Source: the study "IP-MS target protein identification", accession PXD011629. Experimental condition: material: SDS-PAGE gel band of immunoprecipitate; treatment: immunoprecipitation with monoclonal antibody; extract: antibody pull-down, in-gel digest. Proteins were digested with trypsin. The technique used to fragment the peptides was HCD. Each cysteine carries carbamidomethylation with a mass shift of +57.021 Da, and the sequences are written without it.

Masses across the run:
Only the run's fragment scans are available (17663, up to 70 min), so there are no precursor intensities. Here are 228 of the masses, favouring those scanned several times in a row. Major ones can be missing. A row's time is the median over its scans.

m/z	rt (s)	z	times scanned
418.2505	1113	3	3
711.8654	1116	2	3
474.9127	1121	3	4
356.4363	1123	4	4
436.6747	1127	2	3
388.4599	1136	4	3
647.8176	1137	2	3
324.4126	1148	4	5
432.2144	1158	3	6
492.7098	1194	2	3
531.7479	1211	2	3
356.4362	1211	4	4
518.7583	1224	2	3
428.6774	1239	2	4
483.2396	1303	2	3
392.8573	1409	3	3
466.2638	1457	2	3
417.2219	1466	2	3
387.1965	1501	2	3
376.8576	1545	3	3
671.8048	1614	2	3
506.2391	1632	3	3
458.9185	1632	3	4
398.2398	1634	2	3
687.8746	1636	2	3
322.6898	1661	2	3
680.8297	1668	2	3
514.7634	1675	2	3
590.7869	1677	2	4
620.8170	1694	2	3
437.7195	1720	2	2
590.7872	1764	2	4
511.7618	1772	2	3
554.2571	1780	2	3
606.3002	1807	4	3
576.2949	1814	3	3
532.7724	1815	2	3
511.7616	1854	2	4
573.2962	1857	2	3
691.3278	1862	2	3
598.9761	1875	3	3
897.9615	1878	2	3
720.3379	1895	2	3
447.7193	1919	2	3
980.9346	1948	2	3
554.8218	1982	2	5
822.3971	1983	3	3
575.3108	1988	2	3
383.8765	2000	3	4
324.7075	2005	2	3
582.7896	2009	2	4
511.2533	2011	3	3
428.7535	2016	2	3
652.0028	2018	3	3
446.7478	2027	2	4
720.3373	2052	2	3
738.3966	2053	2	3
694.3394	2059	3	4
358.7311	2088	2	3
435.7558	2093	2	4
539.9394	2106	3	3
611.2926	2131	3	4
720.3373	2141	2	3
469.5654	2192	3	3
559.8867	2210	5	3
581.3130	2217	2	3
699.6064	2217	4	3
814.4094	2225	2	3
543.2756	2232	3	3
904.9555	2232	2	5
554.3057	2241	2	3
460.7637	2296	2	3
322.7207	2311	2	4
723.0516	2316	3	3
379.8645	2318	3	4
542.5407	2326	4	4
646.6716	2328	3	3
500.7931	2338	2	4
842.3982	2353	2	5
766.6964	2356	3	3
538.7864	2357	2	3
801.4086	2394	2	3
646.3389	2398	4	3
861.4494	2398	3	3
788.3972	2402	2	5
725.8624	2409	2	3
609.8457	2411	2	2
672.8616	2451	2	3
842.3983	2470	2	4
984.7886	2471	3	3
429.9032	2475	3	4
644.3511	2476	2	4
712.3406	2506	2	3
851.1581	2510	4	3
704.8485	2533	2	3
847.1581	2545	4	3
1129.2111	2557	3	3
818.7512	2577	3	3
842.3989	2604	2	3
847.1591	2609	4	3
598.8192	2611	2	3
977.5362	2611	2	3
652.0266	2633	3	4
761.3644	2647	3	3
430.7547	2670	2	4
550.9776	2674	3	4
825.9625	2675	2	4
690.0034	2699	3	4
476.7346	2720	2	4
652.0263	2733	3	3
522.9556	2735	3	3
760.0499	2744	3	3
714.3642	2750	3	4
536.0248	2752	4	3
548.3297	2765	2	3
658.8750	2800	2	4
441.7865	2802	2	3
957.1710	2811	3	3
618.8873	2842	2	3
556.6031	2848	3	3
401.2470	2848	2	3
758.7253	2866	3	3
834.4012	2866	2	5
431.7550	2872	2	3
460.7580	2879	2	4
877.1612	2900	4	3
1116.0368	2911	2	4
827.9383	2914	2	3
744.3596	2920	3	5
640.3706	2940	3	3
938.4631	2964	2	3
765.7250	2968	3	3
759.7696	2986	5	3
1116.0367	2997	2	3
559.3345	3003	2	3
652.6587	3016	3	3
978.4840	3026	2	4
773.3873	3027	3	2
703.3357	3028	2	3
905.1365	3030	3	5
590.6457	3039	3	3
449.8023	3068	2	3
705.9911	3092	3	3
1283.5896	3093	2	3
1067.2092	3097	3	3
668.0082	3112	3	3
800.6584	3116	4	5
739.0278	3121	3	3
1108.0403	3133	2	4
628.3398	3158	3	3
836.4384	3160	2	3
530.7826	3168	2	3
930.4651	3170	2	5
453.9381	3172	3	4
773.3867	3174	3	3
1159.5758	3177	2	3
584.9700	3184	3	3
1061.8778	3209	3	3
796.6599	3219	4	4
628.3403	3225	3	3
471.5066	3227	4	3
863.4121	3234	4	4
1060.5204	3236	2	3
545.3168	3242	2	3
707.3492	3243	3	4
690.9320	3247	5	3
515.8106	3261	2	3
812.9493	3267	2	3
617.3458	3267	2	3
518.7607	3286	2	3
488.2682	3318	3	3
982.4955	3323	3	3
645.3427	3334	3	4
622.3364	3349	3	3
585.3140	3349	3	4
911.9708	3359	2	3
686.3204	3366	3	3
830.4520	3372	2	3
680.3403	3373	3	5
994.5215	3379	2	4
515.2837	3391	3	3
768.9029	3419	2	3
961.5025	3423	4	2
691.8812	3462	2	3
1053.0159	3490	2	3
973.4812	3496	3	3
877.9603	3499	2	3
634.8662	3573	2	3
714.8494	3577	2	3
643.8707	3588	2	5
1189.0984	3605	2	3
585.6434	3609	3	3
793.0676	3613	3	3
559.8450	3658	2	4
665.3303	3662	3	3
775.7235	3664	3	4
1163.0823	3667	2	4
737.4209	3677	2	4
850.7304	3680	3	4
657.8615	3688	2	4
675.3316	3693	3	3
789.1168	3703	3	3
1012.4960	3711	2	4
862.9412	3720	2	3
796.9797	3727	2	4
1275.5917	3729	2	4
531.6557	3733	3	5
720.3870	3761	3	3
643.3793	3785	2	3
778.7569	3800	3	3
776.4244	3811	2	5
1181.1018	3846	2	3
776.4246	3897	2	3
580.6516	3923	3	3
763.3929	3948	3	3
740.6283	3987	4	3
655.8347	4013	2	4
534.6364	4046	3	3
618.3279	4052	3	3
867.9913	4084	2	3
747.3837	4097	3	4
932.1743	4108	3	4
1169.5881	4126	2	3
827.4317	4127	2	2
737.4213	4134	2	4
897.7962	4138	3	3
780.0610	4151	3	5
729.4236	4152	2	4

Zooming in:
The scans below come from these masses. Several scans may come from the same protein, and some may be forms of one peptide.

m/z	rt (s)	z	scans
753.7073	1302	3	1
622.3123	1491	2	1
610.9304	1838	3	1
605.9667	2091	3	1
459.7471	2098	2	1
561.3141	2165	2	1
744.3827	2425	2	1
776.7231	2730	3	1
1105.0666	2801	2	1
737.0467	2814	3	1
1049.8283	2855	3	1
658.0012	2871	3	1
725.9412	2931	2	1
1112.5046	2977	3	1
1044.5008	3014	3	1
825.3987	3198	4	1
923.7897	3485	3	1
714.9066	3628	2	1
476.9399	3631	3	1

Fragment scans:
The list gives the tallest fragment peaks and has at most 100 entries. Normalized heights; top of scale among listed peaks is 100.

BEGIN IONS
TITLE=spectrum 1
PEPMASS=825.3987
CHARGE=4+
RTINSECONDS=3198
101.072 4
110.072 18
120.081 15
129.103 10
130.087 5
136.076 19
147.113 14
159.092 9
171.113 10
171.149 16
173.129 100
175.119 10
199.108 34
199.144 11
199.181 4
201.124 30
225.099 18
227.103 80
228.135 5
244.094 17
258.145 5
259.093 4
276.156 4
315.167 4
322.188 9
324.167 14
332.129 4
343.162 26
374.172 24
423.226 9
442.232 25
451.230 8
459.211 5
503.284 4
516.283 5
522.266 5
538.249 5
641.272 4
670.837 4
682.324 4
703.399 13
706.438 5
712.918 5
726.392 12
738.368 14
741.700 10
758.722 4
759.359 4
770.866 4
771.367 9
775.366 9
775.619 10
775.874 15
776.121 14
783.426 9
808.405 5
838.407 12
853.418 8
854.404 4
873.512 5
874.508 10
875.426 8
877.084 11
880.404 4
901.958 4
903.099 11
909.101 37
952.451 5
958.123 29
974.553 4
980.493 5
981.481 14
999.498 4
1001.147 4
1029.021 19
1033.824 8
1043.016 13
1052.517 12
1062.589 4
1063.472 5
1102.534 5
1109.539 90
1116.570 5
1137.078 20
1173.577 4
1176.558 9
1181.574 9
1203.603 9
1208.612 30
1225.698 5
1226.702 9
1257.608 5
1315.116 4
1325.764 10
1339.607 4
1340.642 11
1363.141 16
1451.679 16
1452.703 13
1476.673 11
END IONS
Assigned peaks: 147.113 y1; 276.156 y2; 423.226 y3; 538.249 y4; 738.368 y6; 875.426 y7; 1116.570 y9; 1203.603 y10; 670.837 y11^2; 999.498 y17^2; 1043.016 y18^2; 838.407 y22^3; 1363.141 y24^2; 909.101 y24^3; 958.123 y25^3; 1001.147 y26^3; 775.366 y27^4; 201.124 b2; 854.404 b23^3; 129.103 y1-H2O; 130.087 y1-NH3; 258.145 y2-H2O; 1102.534 y19-H2O^2; 1176.558 y20-NH3^2; 173.129 a2; 324.167 internal-VHS; 374.172 internal-PEF; 641.272 internal-PDSGFH; 101.072 imm(Q); 110.072 imm(H); 120.081 imm(F); 775.619 y27^4+i; 775.874 y27^4+2i; 776.121 y27^4+3i
Candidate: SLPEFPDSGFHSSLTEQVHSLQHSLDFEK 0.99
From: Centrosomal protein of 97 kDa (CEP97, Q8IW35, Homo sapiens)
Probably co-isolated: TVEEVLGHFGVNESTGLSLEQVK (3+), giving 459.211 b4; 503.284 y4; 703.399 y6; 974.553 y9

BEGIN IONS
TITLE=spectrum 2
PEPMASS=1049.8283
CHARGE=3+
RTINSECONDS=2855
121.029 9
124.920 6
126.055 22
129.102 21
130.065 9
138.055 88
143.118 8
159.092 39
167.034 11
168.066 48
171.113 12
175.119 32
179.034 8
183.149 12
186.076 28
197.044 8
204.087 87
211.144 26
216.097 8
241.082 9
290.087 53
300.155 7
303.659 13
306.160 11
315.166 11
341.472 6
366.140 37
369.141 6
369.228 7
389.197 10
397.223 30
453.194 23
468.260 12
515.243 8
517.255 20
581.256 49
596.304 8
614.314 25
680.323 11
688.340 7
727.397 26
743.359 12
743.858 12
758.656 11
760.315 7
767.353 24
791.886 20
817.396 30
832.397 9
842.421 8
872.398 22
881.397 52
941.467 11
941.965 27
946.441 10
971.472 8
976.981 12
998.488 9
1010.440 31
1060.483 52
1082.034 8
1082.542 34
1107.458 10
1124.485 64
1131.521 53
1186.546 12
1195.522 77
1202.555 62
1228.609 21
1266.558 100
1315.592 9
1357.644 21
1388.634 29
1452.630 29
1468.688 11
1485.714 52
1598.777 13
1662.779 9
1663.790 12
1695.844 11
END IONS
Assigned peaks: 175.119 y1; 306.160 y2; 453.194 y3; 581.256 y4; 680.323 y5; 767.353 y6; 881.397 y7; 1010.440 y8; 1124.485 y9; 1195.522 y10; 1266.558 y11; 1452.630 y12; 1662.779 y14; 171.113 b2; 300.155 b3; 515.243 b5; 614.314 b6; 727.397 b7; 842.421 b8; 1228.609 b11; 1357.644 b12; 1485.714 b13; 743.359 b13^2; 791.886 b14^2; 1695.844 b15; 941.467 b16^2; 976.981 b17^2; 389.197 y3-CH4SO; 517.255 y4-CH4SO; 817.396 y7-CH4SO; 946.441 y8-CH4SO; 1060.483 y9-CH4SO; 1107.458 y9-NH3; 1131.521 y10-CH4SO; 1202.555 y11-CH4SO; 1388.634 y12-CH4SO; 1598.777 y14-CH4SO; 596.304 b6-H2O; 1082.542 b10-NH3; 1468.688 b13-NH3; 143.118 a2; 183.149 internal-PL-CO; 211.144 internal-PL; 216.097 internal-SQ; 315.166 internal-SQV; 397.223 internal-PLW; 468.260 internal-PLWA; 159.092 imm(W); 743.858 b13^2+i; 1663.790 y14+i
Candidate: GLESQVLDKEEEQPLWAANENSVQM[Oxidation]MR 0.75; alternatively GLESQVLDKEEEQPLWAANENSVQMM[Oxidation]R 0.20
The site of the modification is ambiguous.
From: Centrosomal protein of 97 kDa (CEP97, Q8IW35, Homo sapiens)

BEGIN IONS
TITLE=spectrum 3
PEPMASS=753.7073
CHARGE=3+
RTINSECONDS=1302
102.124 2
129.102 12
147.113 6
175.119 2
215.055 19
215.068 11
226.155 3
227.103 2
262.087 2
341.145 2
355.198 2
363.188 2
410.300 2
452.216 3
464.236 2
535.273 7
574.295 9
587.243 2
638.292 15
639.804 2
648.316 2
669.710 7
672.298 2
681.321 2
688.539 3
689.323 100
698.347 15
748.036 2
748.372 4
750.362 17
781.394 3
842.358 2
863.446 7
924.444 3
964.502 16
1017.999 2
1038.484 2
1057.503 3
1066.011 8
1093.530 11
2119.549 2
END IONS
Assigned peaks: 147.113 y1; 363.188 y3; 464.236 y4; 535.273 y5; 750.362 y7; 863.446 y8; 964.502 y9; 1093.530 y10; 781.394 y14^2; 1066.011 y19^2; 226.155 b2; 355.198 b3; 698.347 b6; 924.444 b8; 1038.484 b9; 648.316 b11^2; 129.102 y1-H2O; 1057.503 y19-NH3^2; 452.216 b4-NH3; 681.321 b6-NH3; 639.804 b11-NH3^2; 748.036 precursor-NH3^3; 341.145 internal-PEN; 748.372 precursor-NH3^3+i
Candidate: KPENTQPENKETISQATSEK 0.99
From: Centrosomal protein of 97 kDa (CEP97, Q8IW35, Homo sapiens)

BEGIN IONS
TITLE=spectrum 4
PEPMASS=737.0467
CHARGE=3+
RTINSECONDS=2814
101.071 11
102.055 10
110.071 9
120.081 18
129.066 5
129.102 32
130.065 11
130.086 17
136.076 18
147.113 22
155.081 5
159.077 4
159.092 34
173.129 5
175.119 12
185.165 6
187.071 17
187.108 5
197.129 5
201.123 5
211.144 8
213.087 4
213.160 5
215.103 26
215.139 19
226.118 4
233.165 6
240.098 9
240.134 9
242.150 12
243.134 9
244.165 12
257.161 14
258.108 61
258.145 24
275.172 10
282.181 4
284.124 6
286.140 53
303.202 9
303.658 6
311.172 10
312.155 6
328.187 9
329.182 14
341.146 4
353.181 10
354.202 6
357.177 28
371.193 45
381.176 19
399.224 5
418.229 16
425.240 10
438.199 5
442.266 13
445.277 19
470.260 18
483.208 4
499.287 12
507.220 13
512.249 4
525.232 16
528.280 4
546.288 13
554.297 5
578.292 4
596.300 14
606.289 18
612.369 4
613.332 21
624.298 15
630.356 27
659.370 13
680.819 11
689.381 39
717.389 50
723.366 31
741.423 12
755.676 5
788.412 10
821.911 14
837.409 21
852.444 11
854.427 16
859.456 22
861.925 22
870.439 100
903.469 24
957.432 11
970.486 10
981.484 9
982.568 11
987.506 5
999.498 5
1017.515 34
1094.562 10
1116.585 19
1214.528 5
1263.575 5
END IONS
Assigned peaks: 147.113 y1; 275.172 y2; 445.277 y4; 630.356 y6; 717.389 y7; 903.469 y8; 1017.515 y9; 1116.585 y10; 821.911 y16^2; 870.439 y17^2; 215.103 b2; 286.140 b3; 357.177 b4; 470.260 b5; 129.102 y1-H2O; 130.086 y1-NH3; 257.161 y2-H2O; 613.332 y6-NH3; 999.498 y9-H2O; 861.925 y17-NH3^2; 187.108 a2; 258.145 a3; 329.182 a4; 442.266 a5; 258.108 internal-DAA; 282.181 internal-ALP; 284.124 internal-PGE; 341.146 internal-PGEG; 371.193 internal-DAAL; 381.176 internal-PPGE; 438.199 internal-PPGEG; 525.232 internal-PPGEGS; 101.071 imm(Q); 102.055 imm(E); 159.092 imm(W)
Candidate: VDAALPPGEGSVVNWSGQGLQK 0.99
From: Centrosomal protein of 97 kDa (CEP97, Q8IW35, Homo sapiens)

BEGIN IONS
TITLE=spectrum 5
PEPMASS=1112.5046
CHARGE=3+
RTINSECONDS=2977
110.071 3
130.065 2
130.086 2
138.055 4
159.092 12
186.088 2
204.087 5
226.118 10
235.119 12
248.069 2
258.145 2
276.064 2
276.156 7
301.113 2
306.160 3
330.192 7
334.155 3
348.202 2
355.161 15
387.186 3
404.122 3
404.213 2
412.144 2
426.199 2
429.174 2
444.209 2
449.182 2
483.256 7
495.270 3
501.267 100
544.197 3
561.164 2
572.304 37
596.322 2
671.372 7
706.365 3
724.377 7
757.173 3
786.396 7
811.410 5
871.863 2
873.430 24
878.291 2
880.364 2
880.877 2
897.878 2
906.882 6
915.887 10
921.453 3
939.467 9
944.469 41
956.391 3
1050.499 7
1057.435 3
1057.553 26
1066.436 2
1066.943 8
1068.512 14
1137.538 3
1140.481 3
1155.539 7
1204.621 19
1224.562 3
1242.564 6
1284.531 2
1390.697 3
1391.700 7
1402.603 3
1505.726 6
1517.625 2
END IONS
Assigned peaks: 276.156 y2; 404.213 y3; 501.267 y4; 572.304 y5; 671.372 y6; 786.396 y7; 873.430 y8; 944.469 y9; 1057.553 y10; 1204.621 y11; 1390.697 y12; 1505.726 y13; 235.119 b2; 348.202 b3; 495.270 b4; 596.322 b5; 724.377 b6; 811.410 b7; 939.467 b8; 1068.512 b9; 1155.539 b10; 1242.564 b11; 1402.603 b12; 1517.625 b13; 880.364 b15^2; 915.887 b16^2; 1066.436 b18^2; 130.086 y1-NH3; 258.145 y2-H2O; 387.186 y3-NH3; 483.256 y4-H2O; 330.192 b3-H2O; 706.365 b6-H2O; 921.453 b8-H2O; 1050.499 b9-H2O; 1137.538 b10-H2O; 1224.562 b11-H2O; 871.863 b15-NH3^2; 906.882 b16-H2O^2; 1057.435 b18-H2O^2; 186.088 internal-NA; 226.118 internal-PQ; 248.069 internal-SC; 276.064 internal-CD; 301.113 internal-NAD; 306.160 internal-WF-CO; 334.155 internal-WF; 355.161 internal-PQE; 404.122 internal-CDQ; 426.199 internal-APQE; 429.174 internal-DQNA; 449.182 internal-DWF; 110.071 imm(H); 159.092 imm(W)
Candidate: HPLFTQSQESSCDQNADWFIASDVAPQEK 0.99
From: Centrosomal protein of 97 kDa (CEP97, Q8IW35, Homo sapiens)

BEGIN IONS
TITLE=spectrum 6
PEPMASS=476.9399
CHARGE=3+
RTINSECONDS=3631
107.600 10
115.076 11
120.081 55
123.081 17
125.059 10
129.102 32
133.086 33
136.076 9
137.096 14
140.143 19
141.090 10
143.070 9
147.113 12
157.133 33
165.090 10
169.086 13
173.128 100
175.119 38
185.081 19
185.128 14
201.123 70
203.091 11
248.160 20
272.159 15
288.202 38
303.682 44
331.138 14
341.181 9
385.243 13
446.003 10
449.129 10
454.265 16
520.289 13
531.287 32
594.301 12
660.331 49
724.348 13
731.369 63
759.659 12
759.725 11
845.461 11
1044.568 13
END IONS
Assigned peaks: 175.119 y1; 288.202 y2; 531.287 y4; 660.331 y5; 731.369 y6; 1044.568 y9; 201.123 b2; 272.159 b3; 385.243 b4; 173.128 a2; 157.133 internal-LA-CO; 185.128 internal-LA
Candidate: SLAILSLAENEIR 0.99
From: Centrosomal protein of 97 kDa (CEP97, Q8IW35, Homo sapiens)

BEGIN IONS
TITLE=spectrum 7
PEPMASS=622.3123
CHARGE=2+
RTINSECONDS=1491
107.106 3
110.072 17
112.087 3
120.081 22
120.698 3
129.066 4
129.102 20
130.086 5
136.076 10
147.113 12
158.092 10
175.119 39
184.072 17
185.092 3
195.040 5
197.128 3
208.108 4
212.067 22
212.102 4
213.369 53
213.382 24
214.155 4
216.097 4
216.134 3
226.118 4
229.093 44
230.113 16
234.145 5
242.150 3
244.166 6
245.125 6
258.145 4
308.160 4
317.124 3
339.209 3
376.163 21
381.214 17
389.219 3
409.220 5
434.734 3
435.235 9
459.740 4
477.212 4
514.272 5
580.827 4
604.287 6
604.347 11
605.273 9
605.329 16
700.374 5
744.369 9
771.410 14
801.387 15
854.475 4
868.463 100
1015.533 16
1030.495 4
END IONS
Assigned peaks: 175.119 y1; 514.272 y4; 700.374 y6; 771.410 y7; 868.463 y8; 434.734 y8^2; 1015.533 y9; 229.093 b2; 376.163 b3; 158.092 y1-NH3; 212.067 b2-NH3; 258.145 internal-ASV; 110.072 imm(H); 112.087 imm(R-NH3); 120.081 imm(F)
Candidate: NNFPASVHTTR 0.99
From: Centrosomal protein of 97 kDa (CEP97, Q8IW35, Homo sapiens)

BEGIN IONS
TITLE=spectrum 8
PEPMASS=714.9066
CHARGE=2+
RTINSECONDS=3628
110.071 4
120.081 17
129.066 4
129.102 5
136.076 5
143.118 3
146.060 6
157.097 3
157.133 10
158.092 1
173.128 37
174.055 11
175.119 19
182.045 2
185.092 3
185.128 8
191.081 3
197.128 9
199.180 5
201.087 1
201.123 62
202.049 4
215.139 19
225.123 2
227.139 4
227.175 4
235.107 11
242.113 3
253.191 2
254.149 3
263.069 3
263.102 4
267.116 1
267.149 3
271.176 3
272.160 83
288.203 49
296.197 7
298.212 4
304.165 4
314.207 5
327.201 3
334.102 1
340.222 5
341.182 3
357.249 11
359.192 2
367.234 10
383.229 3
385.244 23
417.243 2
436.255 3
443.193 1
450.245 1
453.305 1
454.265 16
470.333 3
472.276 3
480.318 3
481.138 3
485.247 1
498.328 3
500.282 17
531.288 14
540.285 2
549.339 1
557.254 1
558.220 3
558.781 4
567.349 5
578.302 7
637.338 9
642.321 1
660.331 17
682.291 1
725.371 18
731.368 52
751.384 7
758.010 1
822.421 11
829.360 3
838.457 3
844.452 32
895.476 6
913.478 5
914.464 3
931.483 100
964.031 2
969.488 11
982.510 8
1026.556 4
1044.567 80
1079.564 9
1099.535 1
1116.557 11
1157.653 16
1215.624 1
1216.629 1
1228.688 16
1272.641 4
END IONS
The same neutral mass as scan 6, in a different charge state and at about the same time. Recurring here: scan 6's b3, b4, y1, y2, y4, y5, y6 and y9.
Assigned peaks: 175.119 y1; 288.203 y2; 417.243 y3; 531.288 y4; 660.331 y5; 731.368 y6; 844.452 y7; 931.483 y8; 1044.567 y9; 1157.653 y10; 1228.688 y11; 201.123 b2; 272.160 b3; 385.244 b4; 498.328 b5; 158.092 y1-NH3; 271.176 y2-NH3; 642.321 y5-H2O; 913.478 y8-H2O; 914.464 y8-NH3; 1026.556 y9-H2O; 254.149 b3-H2O; 367.234 b4-H2O; 480.318 b5-H2O; 567.349 b6-H2O; 173.128 a2; 357.249 a4; 470.333 a5; 157.133 internal-LA-CO; 185.128 internal-LA; 199.180 internal-IL-CO; 201.087 internal-AE; 227.175 internal-IL; 296.197 internal-ILS-H2O; 298.212 internal-LAI; 314.207 internal-ILS
Candidate: SLAILSLAENEIR 0.99
From: Centrosomal protein of 97 kDa (CEP97, Q8IW35, Homo sapiens)
Probably co-isolated: DFSPSGIFGAFQR (2+), giving 263.102 b2; 450.245 y3; 578.302 y5; 725.371 y6; 838.457 y7; 895.476 y8; 982.510 y9; 1079.564 y10

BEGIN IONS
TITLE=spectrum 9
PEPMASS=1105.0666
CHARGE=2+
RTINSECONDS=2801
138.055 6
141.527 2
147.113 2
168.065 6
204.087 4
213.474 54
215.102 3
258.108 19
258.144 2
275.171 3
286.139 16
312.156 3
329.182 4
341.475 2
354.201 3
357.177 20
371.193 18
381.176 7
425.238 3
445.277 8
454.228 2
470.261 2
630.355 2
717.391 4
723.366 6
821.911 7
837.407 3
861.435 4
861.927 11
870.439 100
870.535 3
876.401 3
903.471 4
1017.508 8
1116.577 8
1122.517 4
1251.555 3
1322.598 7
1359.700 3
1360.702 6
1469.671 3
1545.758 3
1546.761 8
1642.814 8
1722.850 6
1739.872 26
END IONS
Same neutral mass as scan 4, in a different charge state and at about the same time. The peaks in common include that scan's y4, y6, y7, y8, y9, y10, y16^2 and y17^2.
Assigned peaks: 147.113 y1; 275.171 y2; 445.277 y4; 630.355 y6; 717.391 y7; 903.471 y8; 1017.508 y9; 1116.577 y10; 1359.700 y13; 1545.758 y15; 1642.814 y16; 821.911 y16^2; 1739.872 y17; 870.439 y17^2; 215.102 b2; 286.139 b3; 357.177 b4; 470.261 b5; 1722.850 y17-NH3; 861.435 y17-H2O^2; 861.927 y17-NH3^2; 258.144 a3; 329.182 a4; 258.108 internal-DAA; 371.193 internal-DAAL; 381.176 internal-PPGE
Candidate: VDAALPPGEGSVVNWSGQGLQK 0.99
From: Centrosomal protein of 97 kDa (CEP97, Q8IW35, Homo sapiens)
Probably co-isolated: AMLSGPGQFAENETNEVNFR (2+), giving 1122.517 y9; 1251.555 y10; 1322.598 y11; 1469.671 y12

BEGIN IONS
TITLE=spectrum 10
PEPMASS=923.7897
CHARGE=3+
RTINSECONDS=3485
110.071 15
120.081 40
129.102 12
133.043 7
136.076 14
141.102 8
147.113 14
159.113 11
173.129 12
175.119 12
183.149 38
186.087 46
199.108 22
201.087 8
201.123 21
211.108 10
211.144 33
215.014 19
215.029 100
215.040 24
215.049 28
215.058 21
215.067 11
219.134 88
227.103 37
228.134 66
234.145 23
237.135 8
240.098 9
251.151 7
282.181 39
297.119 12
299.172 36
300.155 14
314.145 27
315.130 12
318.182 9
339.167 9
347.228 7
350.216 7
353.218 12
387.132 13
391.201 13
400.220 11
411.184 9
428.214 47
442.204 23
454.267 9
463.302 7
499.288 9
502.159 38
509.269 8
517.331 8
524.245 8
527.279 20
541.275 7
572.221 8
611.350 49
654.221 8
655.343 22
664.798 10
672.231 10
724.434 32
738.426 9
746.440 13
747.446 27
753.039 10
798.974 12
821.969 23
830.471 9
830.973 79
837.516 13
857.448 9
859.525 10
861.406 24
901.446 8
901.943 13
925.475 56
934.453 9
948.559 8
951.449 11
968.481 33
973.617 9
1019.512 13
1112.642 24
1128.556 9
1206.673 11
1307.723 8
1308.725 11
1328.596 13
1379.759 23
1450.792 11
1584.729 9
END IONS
Assigned peaks: 219.134 y2; 611.350 y6; 724.434 y7; 837.516 y8; 1112.642 y10; 901.446 y16^2; 228.134 b2; 299.172 b3; 428.214 b4; 527.279 b5; 655.343 b6; 968.481 b9; 201.123 y2-H2O; 948.559 y9-NH3; 211.108 b2-NH3; 411.184 b4-NH3; 509.269 b5-H2O; 951.449 b9-NH3; 400.220 a4; 499.288 a5; 297.119 internal-NAE-H2O; 300.155 internal-AEV; 314.145 internal-QGQ; 315.130 internal-NAE; 350.216 internal-LHV; 387.132 internal-PEC; 442.204 internal-QGQQ; 463.302 internal-LLHV; 502.159 internal-PECD; 110.071 imm(H); 120.081 imm(F); 133.043 imm(C(cam)); 901.943 y16^2+i
Candidate: LNAEVQGQQPECDSTFQLLHVGVTV 0.90
From: Centrosomal protein of 97 kDa (CEP97, Q8IW35, Homo sapiens)

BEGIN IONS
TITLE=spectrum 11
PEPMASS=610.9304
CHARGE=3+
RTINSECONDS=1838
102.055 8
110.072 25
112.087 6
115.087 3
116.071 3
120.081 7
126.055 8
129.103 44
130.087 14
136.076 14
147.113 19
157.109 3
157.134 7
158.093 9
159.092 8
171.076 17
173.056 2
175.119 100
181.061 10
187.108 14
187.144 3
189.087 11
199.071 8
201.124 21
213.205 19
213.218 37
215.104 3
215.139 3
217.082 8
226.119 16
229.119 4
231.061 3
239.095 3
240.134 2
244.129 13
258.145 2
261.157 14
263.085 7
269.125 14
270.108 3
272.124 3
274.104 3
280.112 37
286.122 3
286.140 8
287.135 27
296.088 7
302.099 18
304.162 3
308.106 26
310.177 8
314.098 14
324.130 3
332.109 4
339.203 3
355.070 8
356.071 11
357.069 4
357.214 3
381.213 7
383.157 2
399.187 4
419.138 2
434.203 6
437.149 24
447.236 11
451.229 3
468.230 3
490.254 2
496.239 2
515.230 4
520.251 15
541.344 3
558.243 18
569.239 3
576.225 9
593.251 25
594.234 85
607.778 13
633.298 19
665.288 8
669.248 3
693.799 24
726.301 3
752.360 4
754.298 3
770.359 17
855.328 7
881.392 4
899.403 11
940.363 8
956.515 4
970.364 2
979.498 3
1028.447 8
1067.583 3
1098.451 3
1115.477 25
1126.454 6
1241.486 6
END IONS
Assigned peaks: 147.113 y1; 261.157 y2; 447.236 y3; 633.298 y5; 770.359 y6; 899.403 y7; 1028.447 y8; 1115.477 y9; 558.243 y9^2; 607.778 y10^2; 665.288 y11^2; 693.799 y12^2; 217.082 b2; 332.109 b3; 129.103 y1-H2O; 130.087 y1-NH3; 244.129 y2-NH3; 881.392 y7-H2O; 1098.451 y9-NH3; 199.071 b2-H2O; 314.098 b3-H2O; 102.055 a1; 189.087 a2; 272.124 internal-GDV; 286.140 internal-DLG; 324.130 internal-EHG; 110.072 imm(H); 159.092 imm(W)
Candidate: ESDLGDVSEEHGEWNK 0.99
From: Centrosomal protein of 97 kDa (CEP97, Q8IW35, Homo sapiens)

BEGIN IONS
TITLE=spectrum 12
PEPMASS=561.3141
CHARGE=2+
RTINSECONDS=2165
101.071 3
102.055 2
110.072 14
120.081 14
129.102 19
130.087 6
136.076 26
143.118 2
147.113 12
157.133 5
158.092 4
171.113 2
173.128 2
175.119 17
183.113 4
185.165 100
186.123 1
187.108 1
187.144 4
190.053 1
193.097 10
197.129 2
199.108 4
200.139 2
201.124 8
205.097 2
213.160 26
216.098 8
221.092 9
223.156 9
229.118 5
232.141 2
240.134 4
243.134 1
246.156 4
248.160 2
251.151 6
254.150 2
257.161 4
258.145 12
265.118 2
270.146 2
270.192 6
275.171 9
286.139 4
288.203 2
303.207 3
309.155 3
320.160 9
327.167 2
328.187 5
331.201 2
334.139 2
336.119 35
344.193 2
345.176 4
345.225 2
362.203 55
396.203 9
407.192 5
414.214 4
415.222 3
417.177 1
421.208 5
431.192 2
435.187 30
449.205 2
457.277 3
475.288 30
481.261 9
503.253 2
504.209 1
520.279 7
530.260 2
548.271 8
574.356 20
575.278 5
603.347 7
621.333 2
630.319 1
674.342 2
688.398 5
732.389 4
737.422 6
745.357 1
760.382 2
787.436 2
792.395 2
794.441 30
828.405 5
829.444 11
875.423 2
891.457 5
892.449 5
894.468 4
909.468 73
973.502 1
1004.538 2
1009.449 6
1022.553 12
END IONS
Assigned peaks: 147.113 y1; 275.171 y2; 362.203 y3; 475.288 y4; 574.356 y5; 737.422 y6; 794.441 y7; 909.468 y8; 1022.553 y9; 213.160 b2; 328.187 b3; 548.271 b5; 129.102 y1-H2O; 130.087 y1-NH3; 257.161 y2-H2O; 258.145 y2-NH3; 344.193 y3-H2O; 345.176 y3-NH3; 457.277 y4-H2O; 891.457 y8-H2O; 892.449 y8-NH3; 1004.538 y9-H2O; 530.260 b5-H2O; 829.444 b8-H2O; 185.165 a2; 520.279 a5; 173.128 internal-IS-CO; 183.113 internal-IS-H2O; 193.097 internal-GY-CO; 201.124 internal-IS; 216.098 internal-SQ; 221.092 internal-GY; 229.118 internal-LD; 286.139 internal-LDG; 320.160 internal-GYV; 336.119 internal-DGY; 435.187 internal-DGYV; 449.205 internal-LDGY; 101.071 imm(Q); 136.076 imm(Y)
Candidate: VLDGYVISQK 0.99
From: Centrosomal protein of 97 kDa (CEP97, Q8IW35, Homo sapiens)

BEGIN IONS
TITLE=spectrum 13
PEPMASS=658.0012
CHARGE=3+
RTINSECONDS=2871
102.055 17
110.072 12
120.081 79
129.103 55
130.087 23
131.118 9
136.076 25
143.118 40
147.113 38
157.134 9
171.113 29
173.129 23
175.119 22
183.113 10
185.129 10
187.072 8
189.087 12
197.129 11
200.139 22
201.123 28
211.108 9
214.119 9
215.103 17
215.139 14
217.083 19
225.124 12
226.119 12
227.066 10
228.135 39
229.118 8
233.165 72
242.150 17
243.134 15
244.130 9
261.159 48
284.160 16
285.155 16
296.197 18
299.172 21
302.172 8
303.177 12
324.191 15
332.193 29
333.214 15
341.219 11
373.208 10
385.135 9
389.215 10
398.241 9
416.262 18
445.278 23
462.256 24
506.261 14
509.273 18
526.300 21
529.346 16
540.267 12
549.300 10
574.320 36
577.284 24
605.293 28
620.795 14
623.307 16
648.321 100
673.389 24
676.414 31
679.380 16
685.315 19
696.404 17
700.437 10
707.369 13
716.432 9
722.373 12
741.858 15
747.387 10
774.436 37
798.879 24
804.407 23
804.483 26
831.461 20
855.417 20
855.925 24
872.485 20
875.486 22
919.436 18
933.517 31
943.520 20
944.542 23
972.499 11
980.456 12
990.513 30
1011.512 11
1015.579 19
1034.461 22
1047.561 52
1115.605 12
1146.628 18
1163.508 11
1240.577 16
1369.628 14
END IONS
Assigned peaks: 147.113 y1; 333.214 y3; 462.256 y4; 577.284 y5; 648.321 y6; 747.387 y7; 804.407 y8; 919.436 y9; 1034.461 y10; 1163.508 y11; 242.150 b2; 299.172 b3; 526.300 b5; 696.404 b7; 129.103 y1-H2O; 130.087 y1-NH3; 225.124 b2-NH3; 509.273 b5-NH3; 679.380 b7-NH3; 228.135 internal-GVA; 285.155 internal-GIN; 341.219 internal-INL; 398.241 internal-GINL; 102.055 imm(E)
Candidate: LQGINLGLEDDGVADESVK 0.99
From: Centrosomal protein of 97 kDa (CEP97, Q8IW35, Homo sapiens)

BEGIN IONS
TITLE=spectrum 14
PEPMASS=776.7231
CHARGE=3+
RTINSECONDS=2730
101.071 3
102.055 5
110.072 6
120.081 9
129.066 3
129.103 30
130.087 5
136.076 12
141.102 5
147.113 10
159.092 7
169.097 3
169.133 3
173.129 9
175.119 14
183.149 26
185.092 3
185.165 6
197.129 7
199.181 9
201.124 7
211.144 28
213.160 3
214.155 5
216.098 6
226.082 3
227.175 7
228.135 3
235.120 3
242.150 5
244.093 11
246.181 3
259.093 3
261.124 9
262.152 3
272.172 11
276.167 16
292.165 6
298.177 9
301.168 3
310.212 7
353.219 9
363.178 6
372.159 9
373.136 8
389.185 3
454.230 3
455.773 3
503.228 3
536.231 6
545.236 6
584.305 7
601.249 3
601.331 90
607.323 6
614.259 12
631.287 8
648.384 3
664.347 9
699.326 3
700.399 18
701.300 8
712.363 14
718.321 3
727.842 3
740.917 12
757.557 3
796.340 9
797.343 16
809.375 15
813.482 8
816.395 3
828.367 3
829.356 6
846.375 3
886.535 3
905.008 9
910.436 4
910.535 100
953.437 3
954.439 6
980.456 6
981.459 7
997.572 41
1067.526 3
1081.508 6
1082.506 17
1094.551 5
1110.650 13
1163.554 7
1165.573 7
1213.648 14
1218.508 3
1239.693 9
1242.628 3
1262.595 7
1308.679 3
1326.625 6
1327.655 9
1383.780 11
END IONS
Assigned peaks: 175.119 y1; 276.167 y2; 601.331 y5; 301.168 y5^2; 700.399 y6; 813.482 y7; 910.535 y8; 455.773 y8^2; 997.572 y9; 1110.650 y10; 1239.693 y11; 242.150 b2; 389.185 b3; 503.228 b4; 631.287 b5; 718.321 b6; 846.375 b7; 1218.508 b10; 584.305 y5-NH3; 292.165 y5-H2O^2; 372.159 b3-NH3; 614.259 b5-NH3; 828.367 b7-H2O; 829.356 b7-NH3; 101.071 a1; 214.155 a2; 169.133 internal-VP-CO; 173.129 internal-LS-CO; 183.149 internal-PL-CO; 185.092 internal-SP; 185.165 internal-LV-CO; 197.129 internal-VP; 201.124 internal-LS; 211.144 internal-PL; 213.160 internal-LV; 216.098 internal-QS; 226.082 internal-NE-H2O; 244.093 internal-NE; 259.093 internal-EE; 298.177 internal-LSP; 310.212 internal-PLV; 373.136 internal-NEE; 102.055 imm(E)
Candidate: QLM[Oxidation]NQSQNEELSPLVPVETR 0.99
From: Centrosomal protein of 97 kDa (CEP97, Q8IW35, Homo sapiens)

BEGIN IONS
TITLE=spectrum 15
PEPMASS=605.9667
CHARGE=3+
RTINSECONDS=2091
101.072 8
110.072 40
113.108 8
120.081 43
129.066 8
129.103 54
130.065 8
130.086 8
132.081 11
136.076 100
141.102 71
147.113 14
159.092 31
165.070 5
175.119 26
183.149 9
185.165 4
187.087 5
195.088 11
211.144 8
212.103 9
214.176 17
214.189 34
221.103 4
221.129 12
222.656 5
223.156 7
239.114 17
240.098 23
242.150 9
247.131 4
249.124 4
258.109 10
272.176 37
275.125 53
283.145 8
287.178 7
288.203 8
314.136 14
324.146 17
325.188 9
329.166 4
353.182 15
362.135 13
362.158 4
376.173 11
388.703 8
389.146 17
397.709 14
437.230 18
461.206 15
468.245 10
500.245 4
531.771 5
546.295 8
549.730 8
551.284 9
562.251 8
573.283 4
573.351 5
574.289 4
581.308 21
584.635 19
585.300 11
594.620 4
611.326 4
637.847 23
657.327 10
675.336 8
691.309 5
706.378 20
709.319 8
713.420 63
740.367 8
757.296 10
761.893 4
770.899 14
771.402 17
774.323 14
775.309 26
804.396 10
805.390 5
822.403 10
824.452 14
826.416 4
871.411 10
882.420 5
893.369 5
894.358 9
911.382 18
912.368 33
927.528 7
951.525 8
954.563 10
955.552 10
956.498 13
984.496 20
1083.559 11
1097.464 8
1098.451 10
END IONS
Assigned peaks: 175.119 y1; 222.656 y3^2; 573.351 y4; 287.178 y4^2; 531.771 y8^2; 581.308 y9^2; 637.847 y10^2; 706.378 y11^2; 770.899 y12^2; 761.893 y12-H2O^2; 826.416 y13-NH3^2; 212.103 b2-CH4SO; 584.635 precursor-CH4SO^3; 101.072 imm(Q); 110.072 imm(H); 771.402 y12^2+i
Candidate: M[Oxidation]QEHIVCLTDEIRR 0.90
From: Centrosomal protein of 97 kDa (CEP97, Q8IW35, Homo sapiens)

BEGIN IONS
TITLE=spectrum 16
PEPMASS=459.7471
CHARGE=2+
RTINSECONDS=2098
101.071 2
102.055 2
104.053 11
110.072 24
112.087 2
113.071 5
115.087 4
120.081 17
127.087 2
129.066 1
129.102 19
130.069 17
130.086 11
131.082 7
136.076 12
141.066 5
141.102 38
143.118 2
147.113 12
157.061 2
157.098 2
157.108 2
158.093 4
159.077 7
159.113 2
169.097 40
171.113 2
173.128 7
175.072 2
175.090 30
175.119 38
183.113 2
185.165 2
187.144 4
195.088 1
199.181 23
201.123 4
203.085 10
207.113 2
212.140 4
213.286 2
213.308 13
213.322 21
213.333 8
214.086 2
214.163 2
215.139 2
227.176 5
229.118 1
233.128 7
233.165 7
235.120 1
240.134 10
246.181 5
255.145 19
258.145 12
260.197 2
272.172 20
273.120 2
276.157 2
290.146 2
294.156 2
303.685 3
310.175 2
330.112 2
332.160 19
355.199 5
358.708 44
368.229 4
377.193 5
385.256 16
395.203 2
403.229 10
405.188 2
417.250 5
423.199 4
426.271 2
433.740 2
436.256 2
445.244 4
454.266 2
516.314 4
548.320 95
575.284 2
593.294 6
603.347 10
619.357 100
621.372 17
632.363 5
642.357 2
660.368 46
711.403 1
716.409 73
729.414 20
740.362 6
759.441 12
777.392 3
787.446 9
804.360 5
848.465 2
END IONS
Assigned peaks: 175.119 y1; 272.172 y2; 385.256 y3; 548.320 y4; 619.357 y5; 716.409 y6; 358.708 y6^2; 787.446 y7; 203.085 b2; 157.108 y1-H2O; 158.093 y1-NH3; 255.145 y2-NH3; 368.229 y3-NH3; 175.090 a2; 141.102 internal-AP-CO; 169.097 internal-AP; 240.134 internal-APA; 332.160 internal-PAY; 445.244 internal-PAYL; 104.053 imm(M); 112.087 imm(R-NH3); 136.076 imm(Y)
Candidate: MAPAYLPR 0.99
From: Centrosomal protein of 97 kDa (CEP97, Q8IW35, Homo sapiens)
Probably co-isolated: GTVGSILDR (2+), giving 159.077 b2; 258.145 b3; 290.146 y2; 403.229 y3; 516.314 y4; 603.347 y5; 660.368 y6; 759.441 y7

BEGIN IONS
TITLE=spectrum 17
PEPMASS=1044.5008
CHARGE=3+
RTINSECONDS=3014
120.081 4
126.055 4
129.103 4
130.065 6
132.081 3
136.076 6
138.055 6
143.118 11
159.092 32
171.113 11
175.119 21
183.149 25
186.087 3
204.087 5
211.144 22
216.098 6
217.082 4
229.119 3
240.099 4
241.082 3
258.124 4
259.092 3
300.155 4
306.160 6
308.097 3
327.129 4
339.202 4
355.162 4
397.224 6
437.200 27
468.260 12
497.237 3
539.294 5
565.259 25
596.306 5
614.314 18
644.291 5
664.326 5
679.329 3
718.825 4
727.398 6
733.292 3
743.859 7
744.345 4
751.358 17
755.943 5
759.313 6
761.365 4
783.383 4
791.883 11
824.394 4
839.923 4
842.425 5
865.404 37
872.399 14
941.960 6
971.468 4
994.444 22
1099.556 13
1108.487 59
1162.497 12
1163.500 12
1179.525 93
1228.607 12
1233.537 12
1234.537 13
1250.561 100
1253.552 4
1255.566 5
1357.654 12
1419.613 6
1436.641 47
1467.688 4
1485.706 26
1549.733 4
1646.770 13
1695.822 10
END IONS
Assigned peaks: 175.119 y1; 306.160 y2; 437.200 y3; 565.259 y4; 664.326 y5; 751.358 y6; 865.404 y7; 994.444 y8; 1108.487 y9; 1179.525 y10; 1250.561 y11; 1436.641 y12; 718.825 y12^2; 1549.733 y13; 1646.770 y14; 171.113 b2; 300.155 b3; 614.314 b6; 727.398 b7; 842.425 b8; 1099.556 b10; 1228.607 b11; 1357.654 b12; 679.329 b12^2; 1485.706 b13; 791.883 b14^2; 1162.497 y10-NH3; 1233.537 y11-NH3; 1419.613 y12-NH3; 497.237 b5-H2O; 596.306 b6-H2O; 1467.688 b13-H2O; 143.118 a2; 183.149 internal-PL-CO; 186.087 internal-AN; 211.144 internal-PL; 216.098 internal-SQ; 217.082 internal-ES; 229.119 internal-LD; 241.082 internal-EE-H2O; 258.124 internal-WA; 259.092 internal-EE; 339.202 internal-QPL; 355.162 internal-EQP; 397.224 internal-PLW; 468.260 internal-PLWA; 539.294 internal-PLWAA; 159.092 imm(W); 1163.500 y10-NH3+i; 1234.537 y11-NH3+i
Candidate: GLESQVLDKEEEQPLWAANENSVQMMR 0.99
From: Centrosomal protein of 97 kDa (CEP97, Q8IW35, Homo sapiens)

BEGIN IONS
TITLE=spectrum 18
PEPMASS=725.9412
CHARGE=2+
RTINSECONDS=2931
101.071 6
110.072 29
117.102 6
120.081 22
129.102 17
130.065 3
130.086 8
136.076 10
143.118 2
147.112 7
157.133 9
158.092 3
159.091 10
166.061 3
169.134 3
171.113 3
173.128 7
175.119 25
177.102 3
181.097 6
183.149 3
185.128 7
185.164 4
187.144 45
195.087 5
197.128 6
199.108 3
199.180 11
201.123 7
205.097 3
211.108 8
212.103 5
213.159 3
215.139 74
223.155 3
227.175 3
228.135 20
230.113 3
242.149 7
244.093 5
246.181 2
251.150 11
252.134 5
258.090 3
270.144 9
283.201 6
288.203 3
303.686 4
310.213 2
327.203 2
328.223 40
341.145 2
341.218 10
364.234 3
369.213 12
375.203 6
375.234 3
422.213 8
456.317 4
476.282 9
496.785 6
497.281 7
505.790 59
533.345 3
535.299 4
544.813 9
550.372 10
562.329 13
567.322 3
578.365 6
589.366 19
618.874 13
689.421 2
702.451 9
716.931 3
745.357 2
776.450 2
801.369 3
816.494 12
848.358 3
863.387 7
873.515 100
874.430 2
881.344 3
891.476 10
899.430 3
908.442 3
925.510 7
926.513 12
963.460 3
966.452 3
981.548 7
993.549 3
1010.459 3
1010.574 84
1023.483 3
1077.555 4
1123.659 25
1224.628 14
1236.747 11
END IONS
Assigned peaks: 175.119 y1; 288.203 y2; 375.234 y3; 476.282 y4; 589.366 y5; 702.451 y6; 816.494 y7; 873.515 y8; 1010.574 y9; 505.790 y9^2; 1123.659 y10; 562.329 y10^2; 1236.747 y11; 618.874 y11^2; 215.139 b2; 328.223 b3; 578.365 b5; 158.092 y1-NH3; 993.549 y9-NH3; 496.785 y9-H2O^2; 497.281 y9-NH3^2; 197.128 b2-H2O; 310.213 b3-H2O; 187.144 a2; 550.372 a5; 716.931 precursor-H2O^2; 173.128 internal-SL-CO; 195.087 internal-HG; 199.180 internal-LL-CO; 201.123 internal-SL; 223.155 internal-LH-CO; 227.175 internal-LL; 228.135 internal-NI; 251.150 internal-LH; 341.218 internal-NII; 364.234 internal-LLH; 422.213 internal-LHGN; 110.072 imm(H)
Candidate: TLLLHGNIITSLR 0.99
From: Centrosomal protein of 97 kDa (CEP97, Q8IW35, Homo sapiens)

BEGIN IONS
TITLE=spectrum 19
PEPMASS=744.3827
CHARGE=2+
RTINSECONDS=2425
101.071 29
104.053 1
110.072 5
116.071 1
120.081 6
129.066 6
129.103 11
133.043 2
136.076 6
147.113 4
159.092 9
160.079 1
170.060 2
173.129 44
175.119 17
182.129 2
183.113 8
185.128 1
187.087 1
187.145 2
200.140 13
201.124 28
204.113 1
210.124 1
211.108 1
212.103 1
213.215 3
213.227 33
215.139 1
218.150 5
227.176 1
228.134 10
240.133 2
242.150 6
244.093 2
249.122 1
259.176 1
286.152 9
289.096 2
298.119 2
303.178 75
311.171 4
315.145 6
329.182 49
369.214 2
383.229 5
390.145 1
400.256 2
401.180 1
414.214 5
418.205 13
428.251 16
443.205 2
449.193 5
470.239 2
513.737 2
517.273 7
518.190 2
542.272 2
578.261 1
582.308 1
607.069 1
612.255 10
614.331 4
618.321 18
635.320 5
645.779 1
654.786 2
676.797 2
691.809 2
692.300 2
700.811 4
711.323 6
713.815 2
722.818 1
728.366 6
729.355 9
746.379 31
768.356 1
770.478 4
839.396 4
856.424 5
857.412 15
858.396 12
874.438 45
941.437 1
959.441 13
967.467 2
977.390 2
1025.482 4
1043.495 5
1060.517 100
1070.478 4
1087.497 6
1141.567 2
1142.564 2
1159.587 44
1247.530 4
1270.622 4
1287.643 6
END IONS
Assigned peaks: 175.119 y1; 303.178 y2; 418.205 y3; 517.273 y4; 618.321 y5; 746.379 y6; 874.438 y7; 1060.517 y8; 1159.587 y9; 1287.643 y10; 201.124 b2; 329.182 b3; 428.251 b4; 614.331 b5; 286.152 y2-NH3; 401.180 y3-NH3; 728.366 y6-H2O; 729.355 y6-NH3; 856.424 y7-H2O; 857.412 y7-NH3; 1043.495 y8-NH3; 1141.567 y9-H2O; 1142.564 y9-NH3; 1270.622 y10-NH3; 635.320 y10-H2O^2; 183.113 b2-H2O; 311.171 b3-H2O; 173.129 a2; 400.256 a4; 200.140 internal-QV-CO; 228.134 internal-QV; 242.150 internal-LQ; 244.093 internal-DQ; 315.145 internal-WQ; 414.214 internal-QVW; 443.205 internal-WQQ; 542.272 internal-QVWQ; 101.071 imm(Q); 159.092 imm(W)
Candidate: SLQVWQQTVDQR 0.99
From: Centrosomal protein of 97 kDa (CEP97, Q8IW35, Homo sapiens)

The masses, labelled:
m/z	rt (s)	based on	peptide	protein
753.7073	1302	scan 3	KPENTQPENKETISQATSEK	CEP97
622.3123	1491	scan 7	NNFPASVHTTR	CEP97
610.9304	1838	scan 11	ESDLGDVSEEHGEWNK	CEP97
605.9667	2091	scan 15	M[Oxidation]QEHIVCLTDEIRR	CEP97
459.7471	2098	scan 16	MAPAYLPR	CEP97
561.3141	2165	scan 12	VLDGYVISQK	CEP97
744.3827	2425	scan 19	SLQVWQQTVDQR	CEP97
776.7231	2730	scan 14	QLM[Oxidation]NQSQNEELSPLVPVETR	CEP97
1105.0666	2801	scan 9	VDAALPPGEGSVVNWSGQGLQK	CEP97
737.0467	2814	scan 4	VDAALPPGEGSVVNWSGQGLQK	CEP97
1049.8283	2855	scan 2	GLESQVLDKEEEQPLWAANENSVQM[Oxidation]MR (site uncertain)	CEP97
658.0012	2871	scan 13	LQGINLGLEDDGVADESVK	CEP97
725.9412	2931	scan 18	TLLLHGNIITSLR	CEP97
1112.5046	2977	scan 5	HPLFTQSQESSCDQNADWFIASDVAPQEK	CEP97
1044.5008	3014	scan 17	GLESQVLDKEEEQPLWAANENSVQMMR	CEP97
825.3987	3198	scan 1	SLPEFPDSGFHSSLTEQVHSLQHSLDFEK	CEP97
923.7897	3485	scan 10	LNAEVQGQQPECDSTFQLLHVGVTV	CEP97
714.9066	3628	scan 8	SLAILSLAENEIR	CEP97
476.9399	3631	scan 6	SLAILSLAENEIR	CEP97

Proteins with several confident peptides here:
- Scans 1, 2, 3, 4, 5, 6, 7, 8, 9, 10, 11, 12, 13, 14, 15, 16, 17, 18 and 19: 16 peptides of Centrosomal protein of 97 kDa (CEP97, Q8IW35, Homo sapiens). These scans cover residues 6-27, 150-183, 232-241, 303-322, 366-376, 423-468, 517-536, 593-606, 634-645, 665-722, 745-760 and 841-865 of its 865 residues.